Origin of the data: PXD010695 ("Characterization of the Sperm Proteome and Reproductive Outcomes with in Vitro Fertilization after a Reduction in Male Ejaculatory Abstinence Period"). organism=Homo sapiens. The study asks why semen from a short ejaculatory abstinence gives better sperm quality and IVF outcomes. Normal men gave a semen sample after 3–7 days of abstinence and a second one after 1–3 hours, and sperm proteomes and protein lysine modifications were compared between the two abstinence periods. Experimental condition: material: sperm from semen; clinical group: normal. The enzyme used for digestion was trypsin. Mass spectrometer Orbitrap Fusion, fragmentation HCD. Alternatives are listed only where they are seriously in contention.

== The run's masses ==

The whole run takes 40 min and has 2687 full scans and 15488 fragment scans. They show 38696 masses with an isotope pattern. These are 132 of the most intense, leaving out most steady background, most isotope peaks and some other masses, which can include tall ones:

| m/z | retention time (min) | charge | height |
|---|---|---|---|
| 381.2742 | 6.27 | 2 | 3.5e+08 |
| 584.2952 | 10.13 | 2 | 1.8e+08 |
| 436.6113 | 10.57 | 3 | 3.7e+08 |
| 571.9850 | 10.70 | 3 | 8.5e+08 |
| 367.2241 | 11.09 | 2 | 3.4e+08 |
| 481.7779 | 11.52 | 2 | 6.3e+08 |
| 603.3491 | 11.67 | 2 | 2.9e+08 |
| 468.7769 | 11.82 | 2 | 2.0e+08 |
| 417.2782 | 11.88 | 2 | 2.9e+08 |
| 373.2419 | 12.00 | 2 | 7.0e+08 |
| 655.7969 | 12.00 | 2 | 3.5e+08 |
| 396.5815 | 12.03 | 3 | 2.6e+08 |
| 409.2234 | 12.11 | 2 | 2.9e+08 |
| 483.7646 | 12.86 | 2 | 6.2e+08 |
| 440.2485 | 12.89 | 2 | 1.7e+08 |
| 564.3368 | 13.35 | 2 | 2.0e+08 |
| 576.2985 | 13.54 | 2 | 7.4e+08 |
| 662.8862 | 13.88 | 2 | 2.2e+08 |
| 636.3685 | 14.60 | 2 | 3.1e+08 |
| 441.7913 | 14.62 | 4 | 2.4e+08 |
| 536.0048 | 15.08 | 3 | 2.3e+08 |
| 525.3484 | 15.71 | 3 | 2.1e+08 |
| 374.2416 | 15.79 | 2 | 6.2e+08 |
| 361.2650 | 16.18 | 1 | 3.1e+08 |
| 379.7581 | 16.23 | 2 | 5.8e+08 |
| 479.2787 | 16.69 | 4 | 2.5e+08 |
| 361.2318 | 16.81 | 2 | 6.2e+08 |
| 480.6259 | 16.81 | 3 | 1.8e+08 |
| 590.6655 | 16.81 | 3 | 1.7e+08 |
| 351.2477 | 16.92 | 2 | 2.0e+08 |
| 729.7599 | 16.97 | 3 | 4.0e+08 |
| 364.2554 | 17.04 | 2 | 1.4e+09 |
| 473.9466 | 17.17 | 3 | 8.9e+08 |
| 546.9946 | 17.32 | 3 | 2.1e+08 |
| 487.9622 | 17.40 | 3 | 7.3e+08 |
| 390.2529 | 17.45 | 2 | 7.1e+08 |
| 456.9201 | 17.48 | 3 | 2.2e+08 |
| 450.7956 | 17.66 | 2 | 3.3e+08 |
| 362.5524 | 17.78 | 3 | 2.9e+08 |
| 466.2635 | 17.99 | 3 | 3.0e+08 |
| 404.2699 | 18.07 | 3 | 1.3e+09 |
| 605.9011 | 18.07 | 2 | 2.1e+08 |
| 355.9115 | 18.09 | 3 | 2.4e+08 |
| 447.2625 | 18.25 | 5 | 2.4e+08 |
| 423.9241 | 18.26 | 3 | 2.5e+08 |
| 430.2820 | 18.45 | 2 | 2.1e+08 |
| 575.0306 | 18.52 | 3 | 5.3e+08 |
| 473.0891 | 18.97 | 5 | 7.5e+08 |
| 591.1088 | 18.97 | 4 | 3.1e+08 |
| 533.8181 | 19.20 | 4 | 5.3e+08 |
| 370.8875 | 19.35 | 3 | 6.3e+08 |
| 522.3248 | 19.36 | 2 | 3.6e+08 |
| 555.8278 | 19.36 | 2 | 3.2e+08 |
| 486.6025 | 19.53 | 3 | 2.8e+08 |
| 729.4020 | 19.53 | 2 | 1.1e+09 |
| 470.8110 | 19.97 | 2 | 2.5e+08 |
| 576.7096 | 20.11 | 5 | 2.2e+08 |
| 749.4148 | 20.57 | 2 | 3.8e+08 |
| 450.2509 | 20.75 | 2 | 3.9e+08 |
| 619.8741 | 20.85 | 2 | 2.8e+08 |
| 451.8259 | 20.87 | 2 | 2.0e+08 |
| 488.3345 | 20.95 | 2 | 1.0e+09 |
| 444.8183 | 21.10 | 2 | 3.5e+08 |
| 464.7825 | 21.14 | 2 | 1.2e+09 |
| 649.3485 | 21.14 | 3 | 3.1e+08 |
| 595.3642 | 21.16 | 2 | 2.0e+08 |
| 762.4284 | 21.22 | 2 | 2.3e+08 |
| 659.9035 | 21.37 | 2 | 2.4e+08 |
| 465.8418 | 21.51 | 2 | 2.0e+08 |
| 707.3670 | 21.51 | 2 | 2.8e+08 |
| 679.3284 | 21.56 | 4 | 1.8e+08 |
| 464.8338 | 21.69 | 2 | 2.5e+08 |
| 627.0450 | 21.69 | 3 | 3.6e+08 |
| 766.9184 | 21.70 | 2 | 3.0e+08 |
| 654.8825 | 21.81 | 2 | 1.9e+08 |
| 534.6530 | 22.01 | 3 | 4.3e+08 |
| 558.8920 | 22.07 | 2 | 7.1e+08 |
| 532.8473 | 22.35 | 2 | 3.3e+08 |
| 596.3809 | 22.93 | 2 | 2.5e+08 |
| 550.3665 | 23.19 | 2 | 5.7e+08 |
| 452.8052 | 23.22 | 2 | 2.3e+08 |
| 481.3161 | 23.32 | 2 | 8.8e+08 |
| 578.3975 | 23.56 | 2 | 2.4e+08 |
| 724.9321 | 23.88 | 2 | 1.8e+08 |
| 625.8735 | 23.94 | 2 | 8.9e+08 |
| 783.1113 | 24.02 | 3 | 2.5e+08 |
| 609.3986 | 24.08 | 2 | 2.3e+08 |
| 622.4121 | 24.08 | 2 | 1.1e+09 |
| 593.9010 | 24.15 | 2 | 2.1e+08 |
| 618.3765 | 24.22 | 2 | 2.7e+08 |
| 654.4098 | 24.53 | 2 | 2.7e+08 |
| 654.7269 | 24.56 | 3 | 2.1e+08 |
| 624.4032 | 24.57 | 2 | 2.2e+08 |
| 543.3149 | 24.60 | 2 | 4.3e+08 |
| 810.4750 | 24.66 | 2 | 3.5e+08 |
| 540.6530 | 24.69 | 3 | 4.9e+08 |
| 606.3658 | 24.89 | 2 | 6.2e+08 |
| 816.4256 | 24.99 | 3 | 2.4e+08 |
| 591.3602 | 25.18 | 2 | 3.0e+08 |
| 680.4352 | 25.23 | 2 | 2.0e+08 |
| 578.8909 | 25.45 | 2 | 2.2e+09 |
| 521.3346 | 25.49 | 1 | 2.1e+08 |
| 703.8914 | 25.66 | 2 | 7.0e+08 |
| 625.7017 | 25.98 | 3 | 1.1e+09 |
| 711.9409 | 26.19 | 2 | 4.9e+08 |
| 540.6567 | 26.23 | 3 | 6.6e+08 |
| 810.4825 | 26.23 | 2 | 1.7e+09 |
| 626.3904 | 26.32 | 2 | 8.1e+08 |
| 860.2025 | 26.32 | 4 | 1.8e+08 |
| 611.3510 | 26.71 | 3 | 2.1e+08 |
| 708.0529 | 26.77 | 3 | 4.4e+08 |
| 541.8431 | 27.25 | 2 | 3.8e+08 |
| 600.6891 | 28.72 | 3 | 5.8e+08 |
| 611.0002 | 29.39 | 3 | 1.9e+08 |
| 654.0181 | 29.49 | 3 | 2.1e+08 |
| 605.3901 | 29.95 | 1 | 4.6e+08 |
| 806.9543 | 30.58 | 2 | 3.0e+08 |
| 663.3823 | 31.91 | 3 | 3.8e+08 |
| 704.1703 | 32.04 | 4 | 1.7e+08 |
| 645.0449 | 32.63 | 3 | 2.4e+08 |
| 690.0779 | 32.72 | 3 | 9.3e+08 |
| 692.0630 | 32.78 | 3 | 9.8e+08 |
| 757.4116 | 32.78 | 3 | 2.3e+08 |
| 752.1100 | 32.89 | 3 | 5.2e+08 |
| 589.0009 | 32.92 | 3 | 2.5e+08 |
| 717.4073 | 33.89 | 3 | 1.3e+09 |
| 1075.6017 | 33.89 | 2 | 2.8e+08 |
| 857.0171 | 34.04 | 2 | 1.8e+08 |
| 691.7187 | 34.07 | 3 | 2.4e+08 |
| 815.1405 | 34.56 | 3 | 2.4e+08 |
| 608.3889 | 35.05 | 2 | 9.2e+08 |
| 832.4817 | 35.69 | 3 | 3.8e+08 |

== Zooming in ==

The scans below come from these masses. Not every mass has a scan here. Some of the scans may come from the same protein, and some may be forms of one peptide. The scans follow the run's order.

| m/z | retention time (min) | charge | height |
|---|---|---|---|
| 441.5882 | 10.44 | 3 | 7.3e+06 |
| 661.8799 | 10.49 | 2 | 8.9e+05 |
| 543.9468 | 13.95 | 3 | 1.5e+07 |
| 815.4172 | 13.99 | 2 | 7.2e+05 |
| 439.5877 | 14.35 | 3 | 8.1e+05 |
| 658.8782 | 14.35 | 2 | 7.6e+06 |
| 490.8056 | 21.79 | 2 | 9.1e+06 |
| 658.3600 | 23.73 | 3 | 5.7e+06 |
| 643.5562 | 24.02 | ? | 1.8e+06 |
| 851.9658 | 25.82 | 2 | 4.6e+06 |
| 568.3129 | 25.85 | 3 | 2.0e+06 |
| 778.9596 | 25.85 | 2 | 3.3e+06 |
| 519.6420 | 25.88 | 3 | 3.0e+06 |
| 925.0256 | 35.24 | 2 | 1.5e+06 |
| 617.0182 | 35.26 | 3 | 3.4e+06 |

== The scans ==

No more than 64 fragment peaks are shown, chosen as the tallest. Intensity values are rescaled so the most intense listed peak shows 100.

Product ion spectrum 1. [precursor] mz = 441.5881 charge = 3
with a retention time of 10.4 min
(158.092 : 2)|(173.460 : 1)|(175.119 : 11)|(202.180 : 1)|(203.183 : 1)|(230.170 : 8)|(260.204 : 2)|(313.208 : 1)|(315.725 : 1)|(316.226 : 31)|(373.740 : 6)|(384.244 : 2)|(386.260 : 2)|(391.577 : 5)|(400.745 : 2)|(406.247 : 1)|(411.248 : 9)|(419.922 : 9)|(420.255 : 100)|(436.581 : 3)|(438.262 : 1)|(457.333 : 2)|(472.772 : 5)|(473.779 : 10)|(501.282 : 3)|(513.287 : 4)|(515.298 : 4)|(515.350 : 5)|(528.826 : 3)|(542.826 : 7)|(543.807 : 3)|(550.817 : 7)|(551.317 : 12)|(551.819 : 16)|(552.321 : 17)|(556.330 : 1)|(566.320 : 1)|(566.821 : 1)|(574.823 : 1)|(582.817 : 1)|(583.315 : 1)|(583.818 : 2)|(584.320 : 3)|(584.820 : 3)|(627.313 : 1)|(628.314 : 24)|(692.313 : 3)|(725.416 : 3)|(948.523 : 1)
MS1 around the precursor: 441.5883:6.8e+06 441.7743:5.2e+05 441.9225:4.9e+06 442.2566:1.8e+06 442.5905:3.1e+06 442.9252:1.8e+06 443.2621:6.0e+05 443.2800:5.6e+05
Fragment assignments: 175.12 = y1, 316.23 = y3++, 373.74 = y4++, 438.26 = y5++, 473.78 = y6++, 692.31 = b4, 574.82 = b6++, 158.09 = y1-NH3, 515.35 = y2-NH3, 384.24 = b2-CH4SO, 513.29 = b3-CH4SO, 628.31 = b4-CH4SO, 420.26 = precursor-CH4SO+++, 457.33 = internal VK[+229.1629], 230.17 = cleaved tag
Best hit: [+229.1629]-M[+15.9949]AEDVK[+229.1629]R
Probability correct: 99%
Close rivals: nothing close
Source protein: Fibrous sheath-interacting protein 2 (FSIP2, Q5CZC0)

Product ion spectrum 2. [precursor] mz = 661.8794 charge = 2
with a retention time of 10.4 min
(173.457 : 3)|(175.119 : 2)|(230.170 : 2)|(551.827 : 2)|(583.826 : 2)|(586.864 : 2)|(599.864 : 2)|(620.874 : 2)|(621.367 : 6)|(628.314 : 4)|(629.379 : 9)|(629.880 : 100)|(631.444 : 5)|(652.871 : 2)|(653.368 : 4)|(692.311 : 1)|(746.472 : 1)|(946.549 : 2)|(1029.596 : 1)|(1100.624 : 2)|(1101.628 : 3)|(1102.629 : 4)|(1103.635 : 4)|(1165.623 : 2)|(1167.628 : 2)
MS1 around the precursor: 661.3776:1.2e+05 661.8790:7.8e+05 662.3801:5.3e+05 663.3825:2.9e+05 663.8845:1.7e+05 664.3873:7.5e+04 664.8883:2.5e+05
Fragment assignments: 175.12 = y1, 631.44 = y3, 746.47 = y4, 946.55 = y6, 692.31 = b4, 628.31 = b4-CH4SO, 629.88 = precursor-CH4SO++, 652.87 = precursor-H2O++, 653.37 = precursor-NH3++, 230.17 = cleaved tag
Best hit: [+229.1629]-M[+15.9949]AEDVK[+229.1629]R
Probability correct: 90%
Close rivals: nothing close
Source protein: Fibrous sheath-interacting protein 2 (FSIP2, Q5CZC0)

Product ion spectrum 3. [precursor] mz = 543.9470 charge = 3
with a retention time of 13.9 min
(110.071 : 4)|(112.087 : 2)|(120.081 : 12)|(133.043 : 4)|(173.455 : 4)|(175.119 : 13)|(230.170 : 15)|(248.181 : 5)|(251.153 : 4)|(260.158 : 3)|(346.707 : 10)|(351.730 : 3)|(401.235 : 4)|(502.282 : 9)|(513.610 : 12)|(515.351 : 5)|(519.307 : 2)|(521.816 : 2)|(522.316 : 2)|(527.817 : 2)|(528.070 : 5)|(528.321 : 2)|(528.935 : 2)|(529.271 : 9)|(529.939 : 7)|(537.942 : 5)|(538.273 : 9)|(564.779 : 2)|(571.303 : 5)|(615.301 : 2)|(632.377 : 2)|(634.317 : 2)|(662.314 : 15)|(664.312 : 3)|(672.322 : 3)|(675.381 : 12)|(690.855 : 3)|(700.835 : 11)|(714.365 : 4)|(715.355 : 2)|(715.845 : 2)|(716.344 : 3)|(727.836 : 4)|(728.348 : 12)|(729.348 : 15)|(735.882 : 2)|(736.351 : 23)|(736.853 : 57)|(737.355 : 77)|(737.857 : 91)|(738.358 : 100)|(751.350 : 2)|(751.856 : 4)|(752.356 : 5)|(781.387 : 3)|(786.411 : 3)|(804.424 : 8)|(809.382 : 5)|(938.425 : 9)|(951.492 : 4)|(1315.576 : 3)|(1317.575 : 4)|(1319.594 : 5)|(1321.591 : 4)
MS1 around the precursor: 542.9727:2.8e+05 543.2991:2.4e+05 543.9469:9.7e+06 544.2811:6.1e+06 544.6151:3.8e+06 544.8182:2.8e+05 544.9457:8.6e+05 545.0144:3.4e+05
Fragment assignments: 175.12 = y1, 346.71 = y3++, 564.78 = y6++, 615.30 = y7++, 672.32 = y8++, 401.24 = b2, 502.28 = b3, 662.31 = b4, 809.38 = b5, 938.43 = b6, 515.35 = y2-NH3, 675.38 = y3-NH3, 804.42 = y4-NH3, 951.49 = y5-NH3, 634.32 = a4, 781.39 = a5, 537.94 = precursor-H2O+++, 538.27 = precursor-NH3+++, 112.09 = R-NH3 immonium, 120.08 = F immonium, 133.04 = C(cam) immonium, 230.17 = cleaved tag
Best hit: [+229.1629]-GNTC[+57.0215]FEC[+57.0215]K[+229.1629]R
Probability correct: 99%
Close rivals: nothing close
Source protein: Fibrous sheath-interacting protein 2 (FSIP2, Q5CZC0)

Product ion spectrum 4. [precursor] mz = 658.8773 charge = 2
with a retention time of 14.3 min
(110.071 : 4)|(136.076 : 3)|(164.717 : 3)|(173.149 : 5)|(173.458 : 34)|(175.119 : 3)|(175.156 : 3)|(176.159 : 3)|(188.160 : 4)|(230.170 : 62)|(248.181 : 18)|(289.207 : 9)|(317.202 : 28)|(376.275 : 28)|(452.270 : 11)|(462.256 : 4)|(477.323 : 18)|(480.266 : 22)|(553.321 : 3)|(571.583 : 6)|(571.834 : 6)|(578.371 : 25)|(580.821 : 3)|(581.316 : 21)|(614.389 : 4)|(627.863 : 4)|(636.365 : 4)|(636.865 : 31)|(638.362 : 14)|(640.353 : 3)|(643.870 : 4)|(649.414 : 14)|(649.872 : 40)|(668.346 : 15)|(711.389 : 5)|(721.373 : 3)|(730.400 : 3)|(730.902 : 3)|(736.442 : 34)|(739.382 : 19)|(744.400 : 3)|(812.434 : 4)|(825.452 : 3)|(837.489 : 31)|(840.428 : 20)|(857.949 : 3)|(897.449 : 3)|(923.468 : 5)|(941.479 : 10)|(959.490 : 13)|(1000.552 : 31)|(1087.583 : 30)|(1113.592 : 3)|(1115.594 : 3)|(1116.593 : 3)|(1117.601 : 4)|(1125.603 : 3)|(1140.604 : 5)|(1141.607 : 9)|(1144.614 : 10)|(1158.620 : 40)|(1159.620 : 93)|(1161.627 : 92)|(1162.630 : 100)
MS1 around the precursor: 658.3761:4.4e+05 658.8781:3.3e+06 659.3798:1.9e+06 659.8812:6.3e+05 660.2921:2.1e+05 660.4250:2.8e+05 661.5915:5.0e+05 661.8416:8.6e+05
Fragment assignments: 376.28 = y1, 477.32 = y2, 578.37 = y3, 649.41 = y4, 736.44 = y5, 837.49 = y6, 1000.55 = y7, 317.20 = b1, 480.27 = b2, 581.32 = b3, 668.35 = b4, 739.38 = b5, 840.43 = b6, 941.48 = b7, 462.26 = b2-H2O, 721.37 = b5-H2O, 923.47 = b7-H2O, 289.21 = a1, 452.27 = a2, 553.32 = a3, 640.35 = a4, 711.39 = a5, 812.43 = a6, 649.87 = precursor-H2O++, 136.08 = Y immonium, 230.17 = cleaved tag
Best hit: [+229.1629]-SYTSATTK[+229.1629]
Probability correct: 99%
Close rivals: nothing close
Source protein: Fibrous sheath-interacting protein 2 (FSIP2, Q5CZC0)

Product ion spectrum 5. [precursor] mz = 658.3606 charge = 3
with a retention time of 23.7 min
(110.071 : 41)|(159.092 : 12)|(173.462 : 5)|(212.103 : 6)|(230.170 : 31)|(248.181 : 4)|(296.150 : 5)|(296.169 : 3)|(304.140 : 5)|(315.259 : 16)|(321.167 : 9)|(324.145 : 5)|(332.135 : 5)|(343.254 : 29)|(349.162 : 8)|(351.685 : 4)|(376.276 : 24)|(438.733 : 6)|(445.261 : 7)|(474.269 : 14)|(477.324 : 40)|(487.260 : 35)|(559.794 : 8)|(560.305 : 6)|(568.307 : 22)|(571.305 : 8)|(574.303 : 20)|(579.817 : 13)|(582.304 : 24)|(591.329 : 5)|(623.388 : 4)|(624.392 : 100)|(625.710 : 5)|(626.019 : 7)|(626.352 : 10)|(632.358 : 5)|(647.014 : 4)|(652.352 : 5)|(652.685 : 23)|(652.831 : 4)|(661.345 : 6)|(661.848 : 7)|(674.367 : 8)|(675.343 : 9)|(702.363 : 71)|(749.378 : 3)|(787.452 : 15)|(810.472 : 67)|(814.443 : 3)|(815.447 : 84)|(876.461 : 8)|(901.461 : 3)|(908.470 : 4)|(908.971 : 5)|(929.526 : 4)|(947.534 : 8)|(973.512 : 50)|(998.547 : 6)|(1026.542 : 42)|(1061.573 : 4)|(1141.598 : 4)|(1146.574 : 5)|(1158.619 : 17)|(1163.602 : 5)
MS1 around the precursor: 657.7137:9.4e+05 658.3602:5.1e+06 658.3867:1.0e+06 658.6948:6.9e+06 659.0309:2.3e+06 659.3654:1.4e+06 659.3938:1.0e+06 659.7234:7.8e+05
Fragment assignments: 376.28 = y1, 477.32 = y2, 624.39 = y3, 810.47 = y4, 947.53 = y5, 474.27 = y5++, 1061.57 = y6, 1158.62 = y7, 579.82 = y7++, 445.26 = b2, 574.30 = b3, 702.36 = b4, 815.45 = b5, 1026.54 = b7, 1163.60 = b8, 582.30 = b8++, 675.34 = b9++, 929.53 = y5-H2O, 1141.60 = y7-NH3, 571.31 = y7-NH3++, 1146.57 = b8-NH3, 674.37 = a4, 787.45 = a5, 998.55 = a7, 652.35 = precursor-H2O+++, 652.69 = precursor-NH3+++, 212.10 = internal PN, 296.15 = internal HW-CO, 324.15 = internal HW, 349.16 = internal PNH, 110.07 = H immonium, 159.09 = W immonium, 230.17 = cleaved tag
Best hit: [+229.1629]-SQEQIPNHWFTK[+229.1629]
Probability correct: 99%
Close rivals: nothing close
Source protein: Fibrous sheath-interacting protein 2 (FSIP2, Q5CZC0)

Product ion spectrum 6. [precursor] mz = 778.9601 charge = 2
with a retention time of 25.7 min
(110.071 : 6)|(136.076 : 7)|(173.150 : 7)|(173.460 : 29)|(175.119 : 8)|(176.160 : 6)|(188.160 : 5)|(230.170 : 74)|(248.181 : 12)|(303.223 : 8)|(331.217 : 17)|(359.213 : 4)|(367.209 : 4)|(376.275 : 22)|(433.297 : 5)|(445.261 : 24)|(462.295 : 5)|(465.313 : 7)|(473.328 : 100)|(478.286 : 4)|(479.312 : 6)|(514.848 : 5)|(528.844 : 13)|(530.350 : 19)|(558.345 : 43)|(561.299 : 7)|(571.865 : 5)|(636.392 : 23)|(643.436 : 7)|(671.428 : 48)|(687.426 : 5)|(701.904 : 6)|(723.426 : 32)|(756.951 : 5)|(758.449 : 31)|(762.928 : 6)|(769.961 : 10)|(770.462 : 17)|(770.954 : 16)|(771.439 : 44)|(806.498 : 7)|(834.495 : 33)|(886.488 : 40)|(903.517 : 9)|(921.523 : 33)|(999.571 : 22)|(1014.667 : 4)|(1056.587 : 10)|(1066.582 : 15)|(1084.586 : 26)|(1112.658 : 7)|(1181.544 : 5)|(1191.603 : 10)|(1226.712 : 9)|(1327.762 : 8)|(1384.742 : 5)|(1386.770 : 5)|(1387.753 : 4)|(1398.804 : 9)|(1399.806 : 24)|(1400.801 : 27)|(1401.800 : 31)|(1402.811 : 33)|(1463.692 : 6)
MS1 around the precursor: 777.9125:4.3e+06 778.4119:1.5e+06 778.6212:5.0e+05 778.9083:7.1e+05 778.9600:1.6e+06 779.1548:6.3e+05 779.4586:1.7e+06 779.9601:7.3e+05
Fragment assignments: 376.28 = y1, 473.33 = y2, 636.39 = y3, 723.43 = y4, 886.49 = y5, 999.57 = y6, 1112.66 = y7, 331.22 = b1, 445.26 = b2, 558.35 = b3, 671.43 = b4, 834.50 = b5, 921.52 = b6, 1084.59 = b7, 903.52 = b6-H2O, 1066.58 = b7-H2O, 303.22 = a1, 530.35 = a3, 643.44 = a4, 806.50 = a5, 1056.59 = a7, 136.08 = Y immonium, 230.17 = cleaved tag
Best hit: [+229.1629]-TNLLYSYPK[+229.1629]
Probability correct: 99%
Close rivals: nothing close
Source protein: Fibrous sheath-interacting protein 2 (FSIP2, Q5CZC0)

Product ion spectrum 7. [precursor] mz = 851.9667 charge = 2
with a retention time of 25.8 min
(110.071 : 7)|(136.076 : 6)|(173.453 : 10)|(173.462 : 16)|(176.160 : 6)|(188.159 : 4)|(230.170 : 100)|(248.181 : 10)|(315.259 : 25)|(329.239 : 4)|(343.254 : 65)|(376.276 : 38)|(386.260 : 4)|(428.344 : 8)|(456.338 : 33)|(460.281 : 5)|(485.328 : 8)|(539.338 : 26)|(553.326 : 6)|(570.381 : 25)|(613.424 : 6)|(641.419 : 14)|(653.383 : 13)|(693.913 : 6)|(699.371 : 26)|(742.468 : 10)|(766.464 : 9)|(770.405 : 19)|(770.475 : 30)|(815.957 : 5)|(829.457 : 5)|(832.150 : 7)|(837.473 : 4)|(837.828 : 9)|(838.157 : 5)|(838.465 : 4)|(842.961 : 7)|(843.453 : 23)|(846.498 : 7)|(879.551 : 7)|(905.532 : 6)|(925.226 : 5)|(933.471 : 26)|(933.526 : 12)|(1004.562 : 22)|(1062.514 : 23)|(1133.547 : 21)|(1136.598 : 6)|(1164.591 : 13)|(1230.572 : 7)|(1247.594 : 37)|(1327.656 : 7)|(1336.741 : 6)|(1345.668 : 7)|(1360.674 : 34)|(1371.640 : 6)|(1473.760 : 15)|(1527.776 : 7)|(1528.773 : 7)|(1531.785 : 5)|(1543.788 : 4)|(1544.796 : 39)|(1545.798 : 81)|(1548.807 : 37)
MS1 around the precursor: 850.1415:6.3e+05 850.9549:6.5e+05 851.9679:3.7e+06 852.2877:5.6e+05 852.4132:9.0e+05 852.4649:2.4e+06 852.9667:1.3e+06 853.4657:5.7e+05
Fragment assignments: 376.28 = y1, 539.34 = y2, 699.37 = y3, 770.41 = y4, 933.47 = y5, 1062.51 = y6, 1133.55 = y7, 1247.59 = y8, 1360.67 = y9, 343.25 = b1, 456.34 = b2, 570.38 = b3, 641.42 = b4, 933.53 = b6, 1004.56 = b7, 1164.59 = b8, 1327.66 = b9, 1230.57 = y8-NH3, 315.26 = a1, 428.34 = a2, 613.42 = a4, 905.53 = a6, 1136.60 = a8, 842.96 = precursor-H2O++, 843.45 = precursor-NH3++, 136.08 = Y immonium, 230.17 = cleaved tag
Best hit: [+229.1629]-LINAEYAC[+57.0215]YK[+229.1629]
Probability correct: 99%
Close rivals: nothing close
Source protein: Rap1 GTPase-activating protein 1 (RAP1GAP, P47736)

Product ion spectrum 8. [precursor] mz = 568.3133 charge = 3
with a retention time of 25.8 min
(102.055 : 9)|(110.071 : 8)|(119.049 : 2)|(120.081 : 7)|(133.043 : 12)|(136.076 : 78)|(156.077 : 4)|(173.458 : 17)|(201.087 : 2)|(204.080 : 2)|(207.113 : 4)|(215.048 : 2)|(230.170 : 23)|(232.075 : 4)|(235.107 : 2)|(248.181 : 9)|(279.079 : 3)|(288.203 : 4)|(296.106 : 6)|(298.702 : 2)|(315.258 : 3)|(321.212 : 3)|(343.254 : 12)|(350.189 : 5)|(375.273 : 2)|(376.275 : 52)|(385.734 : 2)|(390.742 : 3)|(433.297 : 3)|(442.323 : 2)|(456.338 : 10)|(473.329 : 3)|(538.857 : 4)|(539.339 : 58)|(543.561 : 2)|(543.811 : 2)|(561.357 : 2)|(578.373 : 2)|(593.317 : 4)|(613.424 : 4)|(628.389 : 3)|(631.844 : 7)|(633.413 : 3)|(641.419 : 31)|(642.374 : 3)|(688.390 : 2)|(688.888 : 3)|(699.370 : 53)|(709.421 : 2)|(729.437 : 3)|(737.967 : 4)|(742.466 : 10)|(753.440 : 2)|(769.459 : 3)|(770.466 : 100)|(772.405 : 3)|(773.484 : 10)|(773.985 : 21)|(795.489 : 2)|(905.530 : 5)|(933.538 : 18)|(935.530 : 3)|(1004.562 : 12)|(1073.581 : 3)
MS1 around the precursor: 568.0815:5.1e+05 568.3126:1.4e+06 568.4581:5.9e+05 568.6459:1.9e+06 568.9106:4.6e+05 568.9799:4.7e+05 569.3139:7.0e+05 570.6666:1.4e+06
The same neutral mass as scan 7, in a different charge state and at about the same time. Recurring here: scan 7's b1, b2, b4, b7, y1, y2 and y3.
Fragment assignments: 376.28 = y1, 539.34 = y2, 699.37 = y3, 350.19 = y3++, 343.25 = b1, 456.34 = b2, 641.42 = b4, 770.47 = b5, 1004.56 = b7, 753.44 = b5-NH3, 315.26 = a1, 613.42 = a4, 742.47 = a5, 201.09 = internal AE, 204.08 = internal AC[+57.0215]-CO, 207.11 = internal YA-CO, 232.08 = internal AC[+57.0215], 235.11 = internal YA, 102.06 = E immonium, 133.04 = C(cam) immonium, 136.08 = Y immonium, 230.17 = cleaved tag
Best hit: [+229.1629]-LINAEYAC[+57.0215]YK[+229.1629]
Probability correct: 99%
Close rivals: nothing close
Source protein: Rap1 GTPase-activating protein 1 (RAP1GAP, P47736)

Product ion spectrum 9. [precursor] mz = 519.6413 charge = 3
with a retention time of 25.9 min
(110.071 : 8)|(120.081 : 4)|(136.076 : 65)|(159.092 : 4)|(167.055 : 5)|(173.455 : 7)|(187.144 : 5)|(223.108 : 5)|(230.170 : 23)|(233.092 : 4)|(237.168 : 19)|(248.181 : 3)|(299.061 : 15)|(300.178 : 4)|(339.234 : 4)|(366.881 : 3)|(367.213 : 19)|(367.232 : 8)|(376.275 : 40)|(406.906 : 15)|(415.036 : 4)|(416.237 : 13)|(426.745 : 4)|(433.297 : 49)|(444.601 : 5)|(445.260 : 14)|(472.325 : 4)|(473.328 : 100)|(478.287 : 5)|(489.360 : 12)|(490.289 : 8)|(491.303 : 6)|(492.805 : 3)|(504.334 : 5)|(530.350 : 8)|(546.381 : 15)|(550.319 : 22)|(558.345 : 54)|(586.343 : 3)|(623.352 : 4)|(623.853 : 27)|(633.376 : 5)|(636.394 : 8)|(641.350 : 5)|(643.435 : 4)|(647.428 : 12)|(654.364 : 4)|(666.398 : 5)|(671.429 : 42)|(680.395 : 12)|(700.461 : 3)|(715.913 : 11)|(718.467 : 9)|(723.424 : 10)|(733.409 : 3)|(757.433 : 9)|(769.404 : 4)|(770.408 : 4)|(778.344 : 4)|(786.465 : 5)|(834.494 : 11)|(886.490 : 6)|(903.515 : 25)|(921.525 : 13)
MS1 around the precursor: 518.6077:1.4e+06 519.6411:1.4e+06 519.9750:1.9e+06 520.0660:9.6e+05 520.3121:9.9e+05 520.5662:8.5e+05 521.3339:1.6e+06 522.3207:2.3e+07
The same neutral mass as scan 6, in a different charge state and at about the same time. Shared peaks include that scan's b4, b5, b6, y1, y2, y3, y4 and y5.
Fragment assignments: 376.28 = y1, 473.33 = y2, 237.17 = y2++, 636.39 = y3, 723.42 = y4, 886.49 = y5, 445.26 = b2, 558.35 = b3, 671.43 = b4, 834.49 = b5, 921.53 = b6, 903.52 = b6-H2O, 530.35 = a3, 643.44 = a4, 136.08 = Y immonium, 230.17 = cleaved tag
Best hit: [+229.1629]-TNLLYSYPK[+229.1629]
Probability correct: 99%
Close rivals: nothing close
Source protein: Fibrous sheath-interacting protein 2 (FSIP2, Q5CZC0)

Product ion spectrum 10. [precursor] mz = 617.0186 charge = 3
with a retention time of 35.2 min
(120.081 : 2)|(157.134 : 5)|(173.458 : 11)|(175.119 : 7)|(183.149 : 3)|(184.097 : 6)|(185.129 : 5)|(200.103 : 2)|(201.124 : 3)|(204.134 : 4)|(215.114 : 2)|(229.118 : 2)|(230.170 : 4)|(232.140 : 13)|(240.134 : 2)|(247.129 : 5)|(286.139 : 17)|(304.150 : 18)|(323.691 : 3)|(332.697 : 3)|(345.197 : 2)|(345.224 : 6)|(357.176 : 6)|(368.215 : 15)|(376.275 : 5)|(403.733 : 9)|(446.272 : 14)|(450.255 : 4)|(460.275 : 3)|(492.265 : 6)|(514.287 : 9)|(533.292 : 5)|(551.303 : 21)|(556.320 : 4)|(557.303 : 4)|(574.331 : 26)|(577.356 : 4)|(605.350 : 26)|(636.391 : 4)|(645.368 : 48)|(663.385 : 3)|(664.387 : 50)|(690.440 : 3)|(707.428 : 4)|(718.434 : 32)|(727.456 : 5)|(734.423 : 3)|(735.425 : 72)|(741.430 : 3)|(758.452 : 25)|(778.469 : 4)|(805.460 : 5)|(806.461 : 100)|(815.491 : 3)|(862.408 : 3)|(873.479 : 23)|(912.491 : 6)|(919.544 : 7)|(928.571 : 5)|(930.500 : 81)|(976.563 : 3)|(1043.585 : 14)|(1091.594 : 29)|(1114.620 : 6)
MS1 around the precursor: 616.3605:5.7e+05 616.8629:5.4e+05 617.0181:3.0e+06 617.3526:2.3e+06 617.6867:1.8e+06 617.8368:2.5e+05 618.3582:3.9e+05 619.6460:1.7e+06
Fragment assignments: 175.12 = y1, 232.14 = y2, 345.22 = y3, 446.27 = y4, 574.33 = y5, 645.37 = y6, 758.45 = y7, 873.48 = y8, 930.50 = y9, 1043.59 = y10, 1114.62 = y11, 450.26 = b2, 551.30 = b3, 664.39 = b4, 735.43 = b5, 806.46 = b6, 919.54 = b7, 976.56 = b8, 1091.59 = b9, 215.11 = y2-NH3, 556.32 = y5-H2O, 557.30 = y5-NH3, 741.43 = y7-NH3, 912.49 = y9-H2O, 533.29 = b3-H2O, 636.39 = a4, 707.43 = a5, 778.47 = a6, 157.13 = internal LA-CO, 185.13 = internal LA, 200.10 = internal AQ, 201.12 = internal DL-CO, 229.12 = internal DL, 286.14 = internal LGD, 357.18 = internal ALGD, 230.17 = cleaved tag
Best hit: [+229.1629]-GYTLAALGDLAQTLGR
Probability correct: 99%
Close rivals: nothing close
Source protein: Zinc finger HIT domain-containing protein 2 (ZNHIT2, Q9UHR6)

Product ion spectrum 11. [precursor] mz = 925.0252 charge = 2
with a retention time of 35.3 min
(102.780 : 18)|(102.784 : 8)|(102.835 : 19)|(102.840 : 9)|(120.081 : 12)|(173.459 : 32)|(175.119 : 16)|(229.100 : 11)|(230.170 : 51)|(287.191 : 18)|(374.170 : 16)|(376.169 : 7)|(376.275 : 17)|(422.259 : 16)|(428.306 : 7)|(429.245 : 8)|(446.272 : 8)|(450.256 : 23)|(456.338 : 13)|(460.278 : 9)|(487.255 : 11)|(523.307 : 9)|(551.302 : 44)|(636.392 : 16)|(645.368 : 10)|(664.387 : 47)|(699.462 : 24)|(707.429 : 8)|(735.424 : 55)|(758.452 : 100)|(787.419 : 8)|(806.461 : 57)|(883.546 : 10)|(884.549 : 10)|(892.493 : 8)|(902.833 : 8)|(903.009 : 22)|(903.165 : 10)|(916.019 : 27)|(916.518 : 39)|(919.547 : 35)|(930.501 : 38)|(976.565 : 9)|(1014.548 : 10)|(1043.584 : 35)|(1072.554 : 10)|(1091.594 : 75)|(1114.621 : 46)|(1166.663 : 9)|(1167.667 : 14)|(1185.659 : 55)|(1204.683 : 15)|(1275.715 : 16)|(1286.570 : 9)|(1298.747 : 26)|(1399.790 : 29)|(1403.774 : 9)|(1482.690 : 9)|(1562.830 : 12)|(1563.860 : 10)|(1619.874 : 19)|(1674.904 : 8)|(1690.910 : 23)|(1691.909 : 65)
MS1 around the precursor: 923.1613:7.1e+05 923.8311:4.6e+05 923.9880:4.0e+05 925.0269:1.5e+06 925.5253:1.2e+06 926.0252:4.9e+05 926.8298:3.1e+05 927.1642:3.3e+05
The same neutral mass as scan 10, at another charge and at about the same time. The peaks in common include that scan's b9, y1, y4, y6, y7, y9, y10 and y11.
Fragment assignments: 175.12 = y1, 446.27 = y4, 645.37 = y6, 758.45 = y7, 930.50 = y9, 1043.58 = y10, 1114.62 = y11, 1185.66 = y12, 1298.75 = y13, 1399.79 = y14, 287.19 = b1, 450.26 = b2, 551.30 = b3, 664.39 = b4, 735.42 = b5, 806.46 = b6, 919.55 = b7, 976.57 = b8, 1091.59 = b9, 1204.68 = b10, 1275.72 = b11, 1403.77 = b12, 429.25 = y4-NH3, 422.26 = a2, 523.31 = a3, 636.39 = a4, 707.43 = a5, 916.02 = precursor-H2O++, 230.17 = cleaved tag, 916.52 = precursor-H2O++ 13C
Best hit: [+229.1629]-GYTLAALGDLAQTLGR
Probability correct: 99%
Close rivals: nothing close
Source protein: Zinc finger HIT domain-containing protein 2 (ZNHIT2, Q9UHR6)

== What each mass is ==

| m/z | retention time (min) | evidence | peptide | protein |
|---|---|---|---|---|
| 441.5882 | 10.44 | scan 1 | [+229.1629]-M[+15.9949]AEDVK[+229.1629]R | FSIP2 |
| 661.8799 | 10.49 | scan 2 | [+229.1629]-M[+15.9949]AEDVK[+229.1629]R | FSIP2 |
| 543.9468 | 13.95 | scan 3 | [+229.1629]-GNTC[+57.0215]FEC[+57.0215]K[+229.1629]R | FSIP2 |
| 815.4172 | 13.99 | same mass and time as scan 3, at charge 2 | [+229.1629]-GNTC[+57.0215]FEC[+57.0215]K[+229.1629]R | FSIP2 |
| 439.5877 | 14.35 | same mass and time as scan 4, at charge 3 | [+229.1629]-SYTSATTK[+229.1629] | FSIP2 |
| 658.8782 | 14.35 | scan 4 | [+229.1629]-SYTSATTK[+229.1629] | FSIP2 |
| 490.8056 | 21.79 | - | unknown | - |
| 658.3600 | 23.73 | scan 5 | [+229.1629]-SQEQIPNHWFTK[+229.1629] | FSIP2 |
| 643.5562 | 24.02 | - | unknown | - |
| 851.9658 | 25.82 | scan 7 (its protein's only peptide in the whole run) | [+229.1629]-LINAEYAC[+57.0215]YK[+229.1629] | RAP1GAP (rests on one peptide) |
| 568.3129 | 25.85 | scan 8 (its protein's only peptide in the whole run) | [+229.1629]-LINAEYAC[+57.0215]YK[+229.1629] | RAP1GAP (rests on one peptide) |
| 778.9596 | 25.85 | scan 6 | [+229.1629]-TNLLYSYPK[+229.1629] | FSIP2 |
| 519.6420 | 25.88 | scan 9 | [+229.1629]-TNLLYSYPK[+229.1629] | FSIP2 |
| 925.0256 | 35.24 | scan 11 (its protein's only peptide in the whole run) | [+229.1629]-GYTLAALGDLAQTLGR | ZNHIT2 (rests on one peptide) |
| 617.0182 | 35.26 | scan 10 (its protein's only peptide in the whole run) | [+229.1629]-GYTLAALGDLAQTLGR | ZNHIT2 (rests on one peptide) |

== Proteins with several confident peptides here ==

- Scans 1, 2, 3, 4, 5, 6 and 9: 5 peptides of Fibrous sheath-interacting protein 2 (FSIP2, Q5CZC0). These scans cover residues 266-272, 570-577, 631-639 and 1027-1047 of its 6907 residues.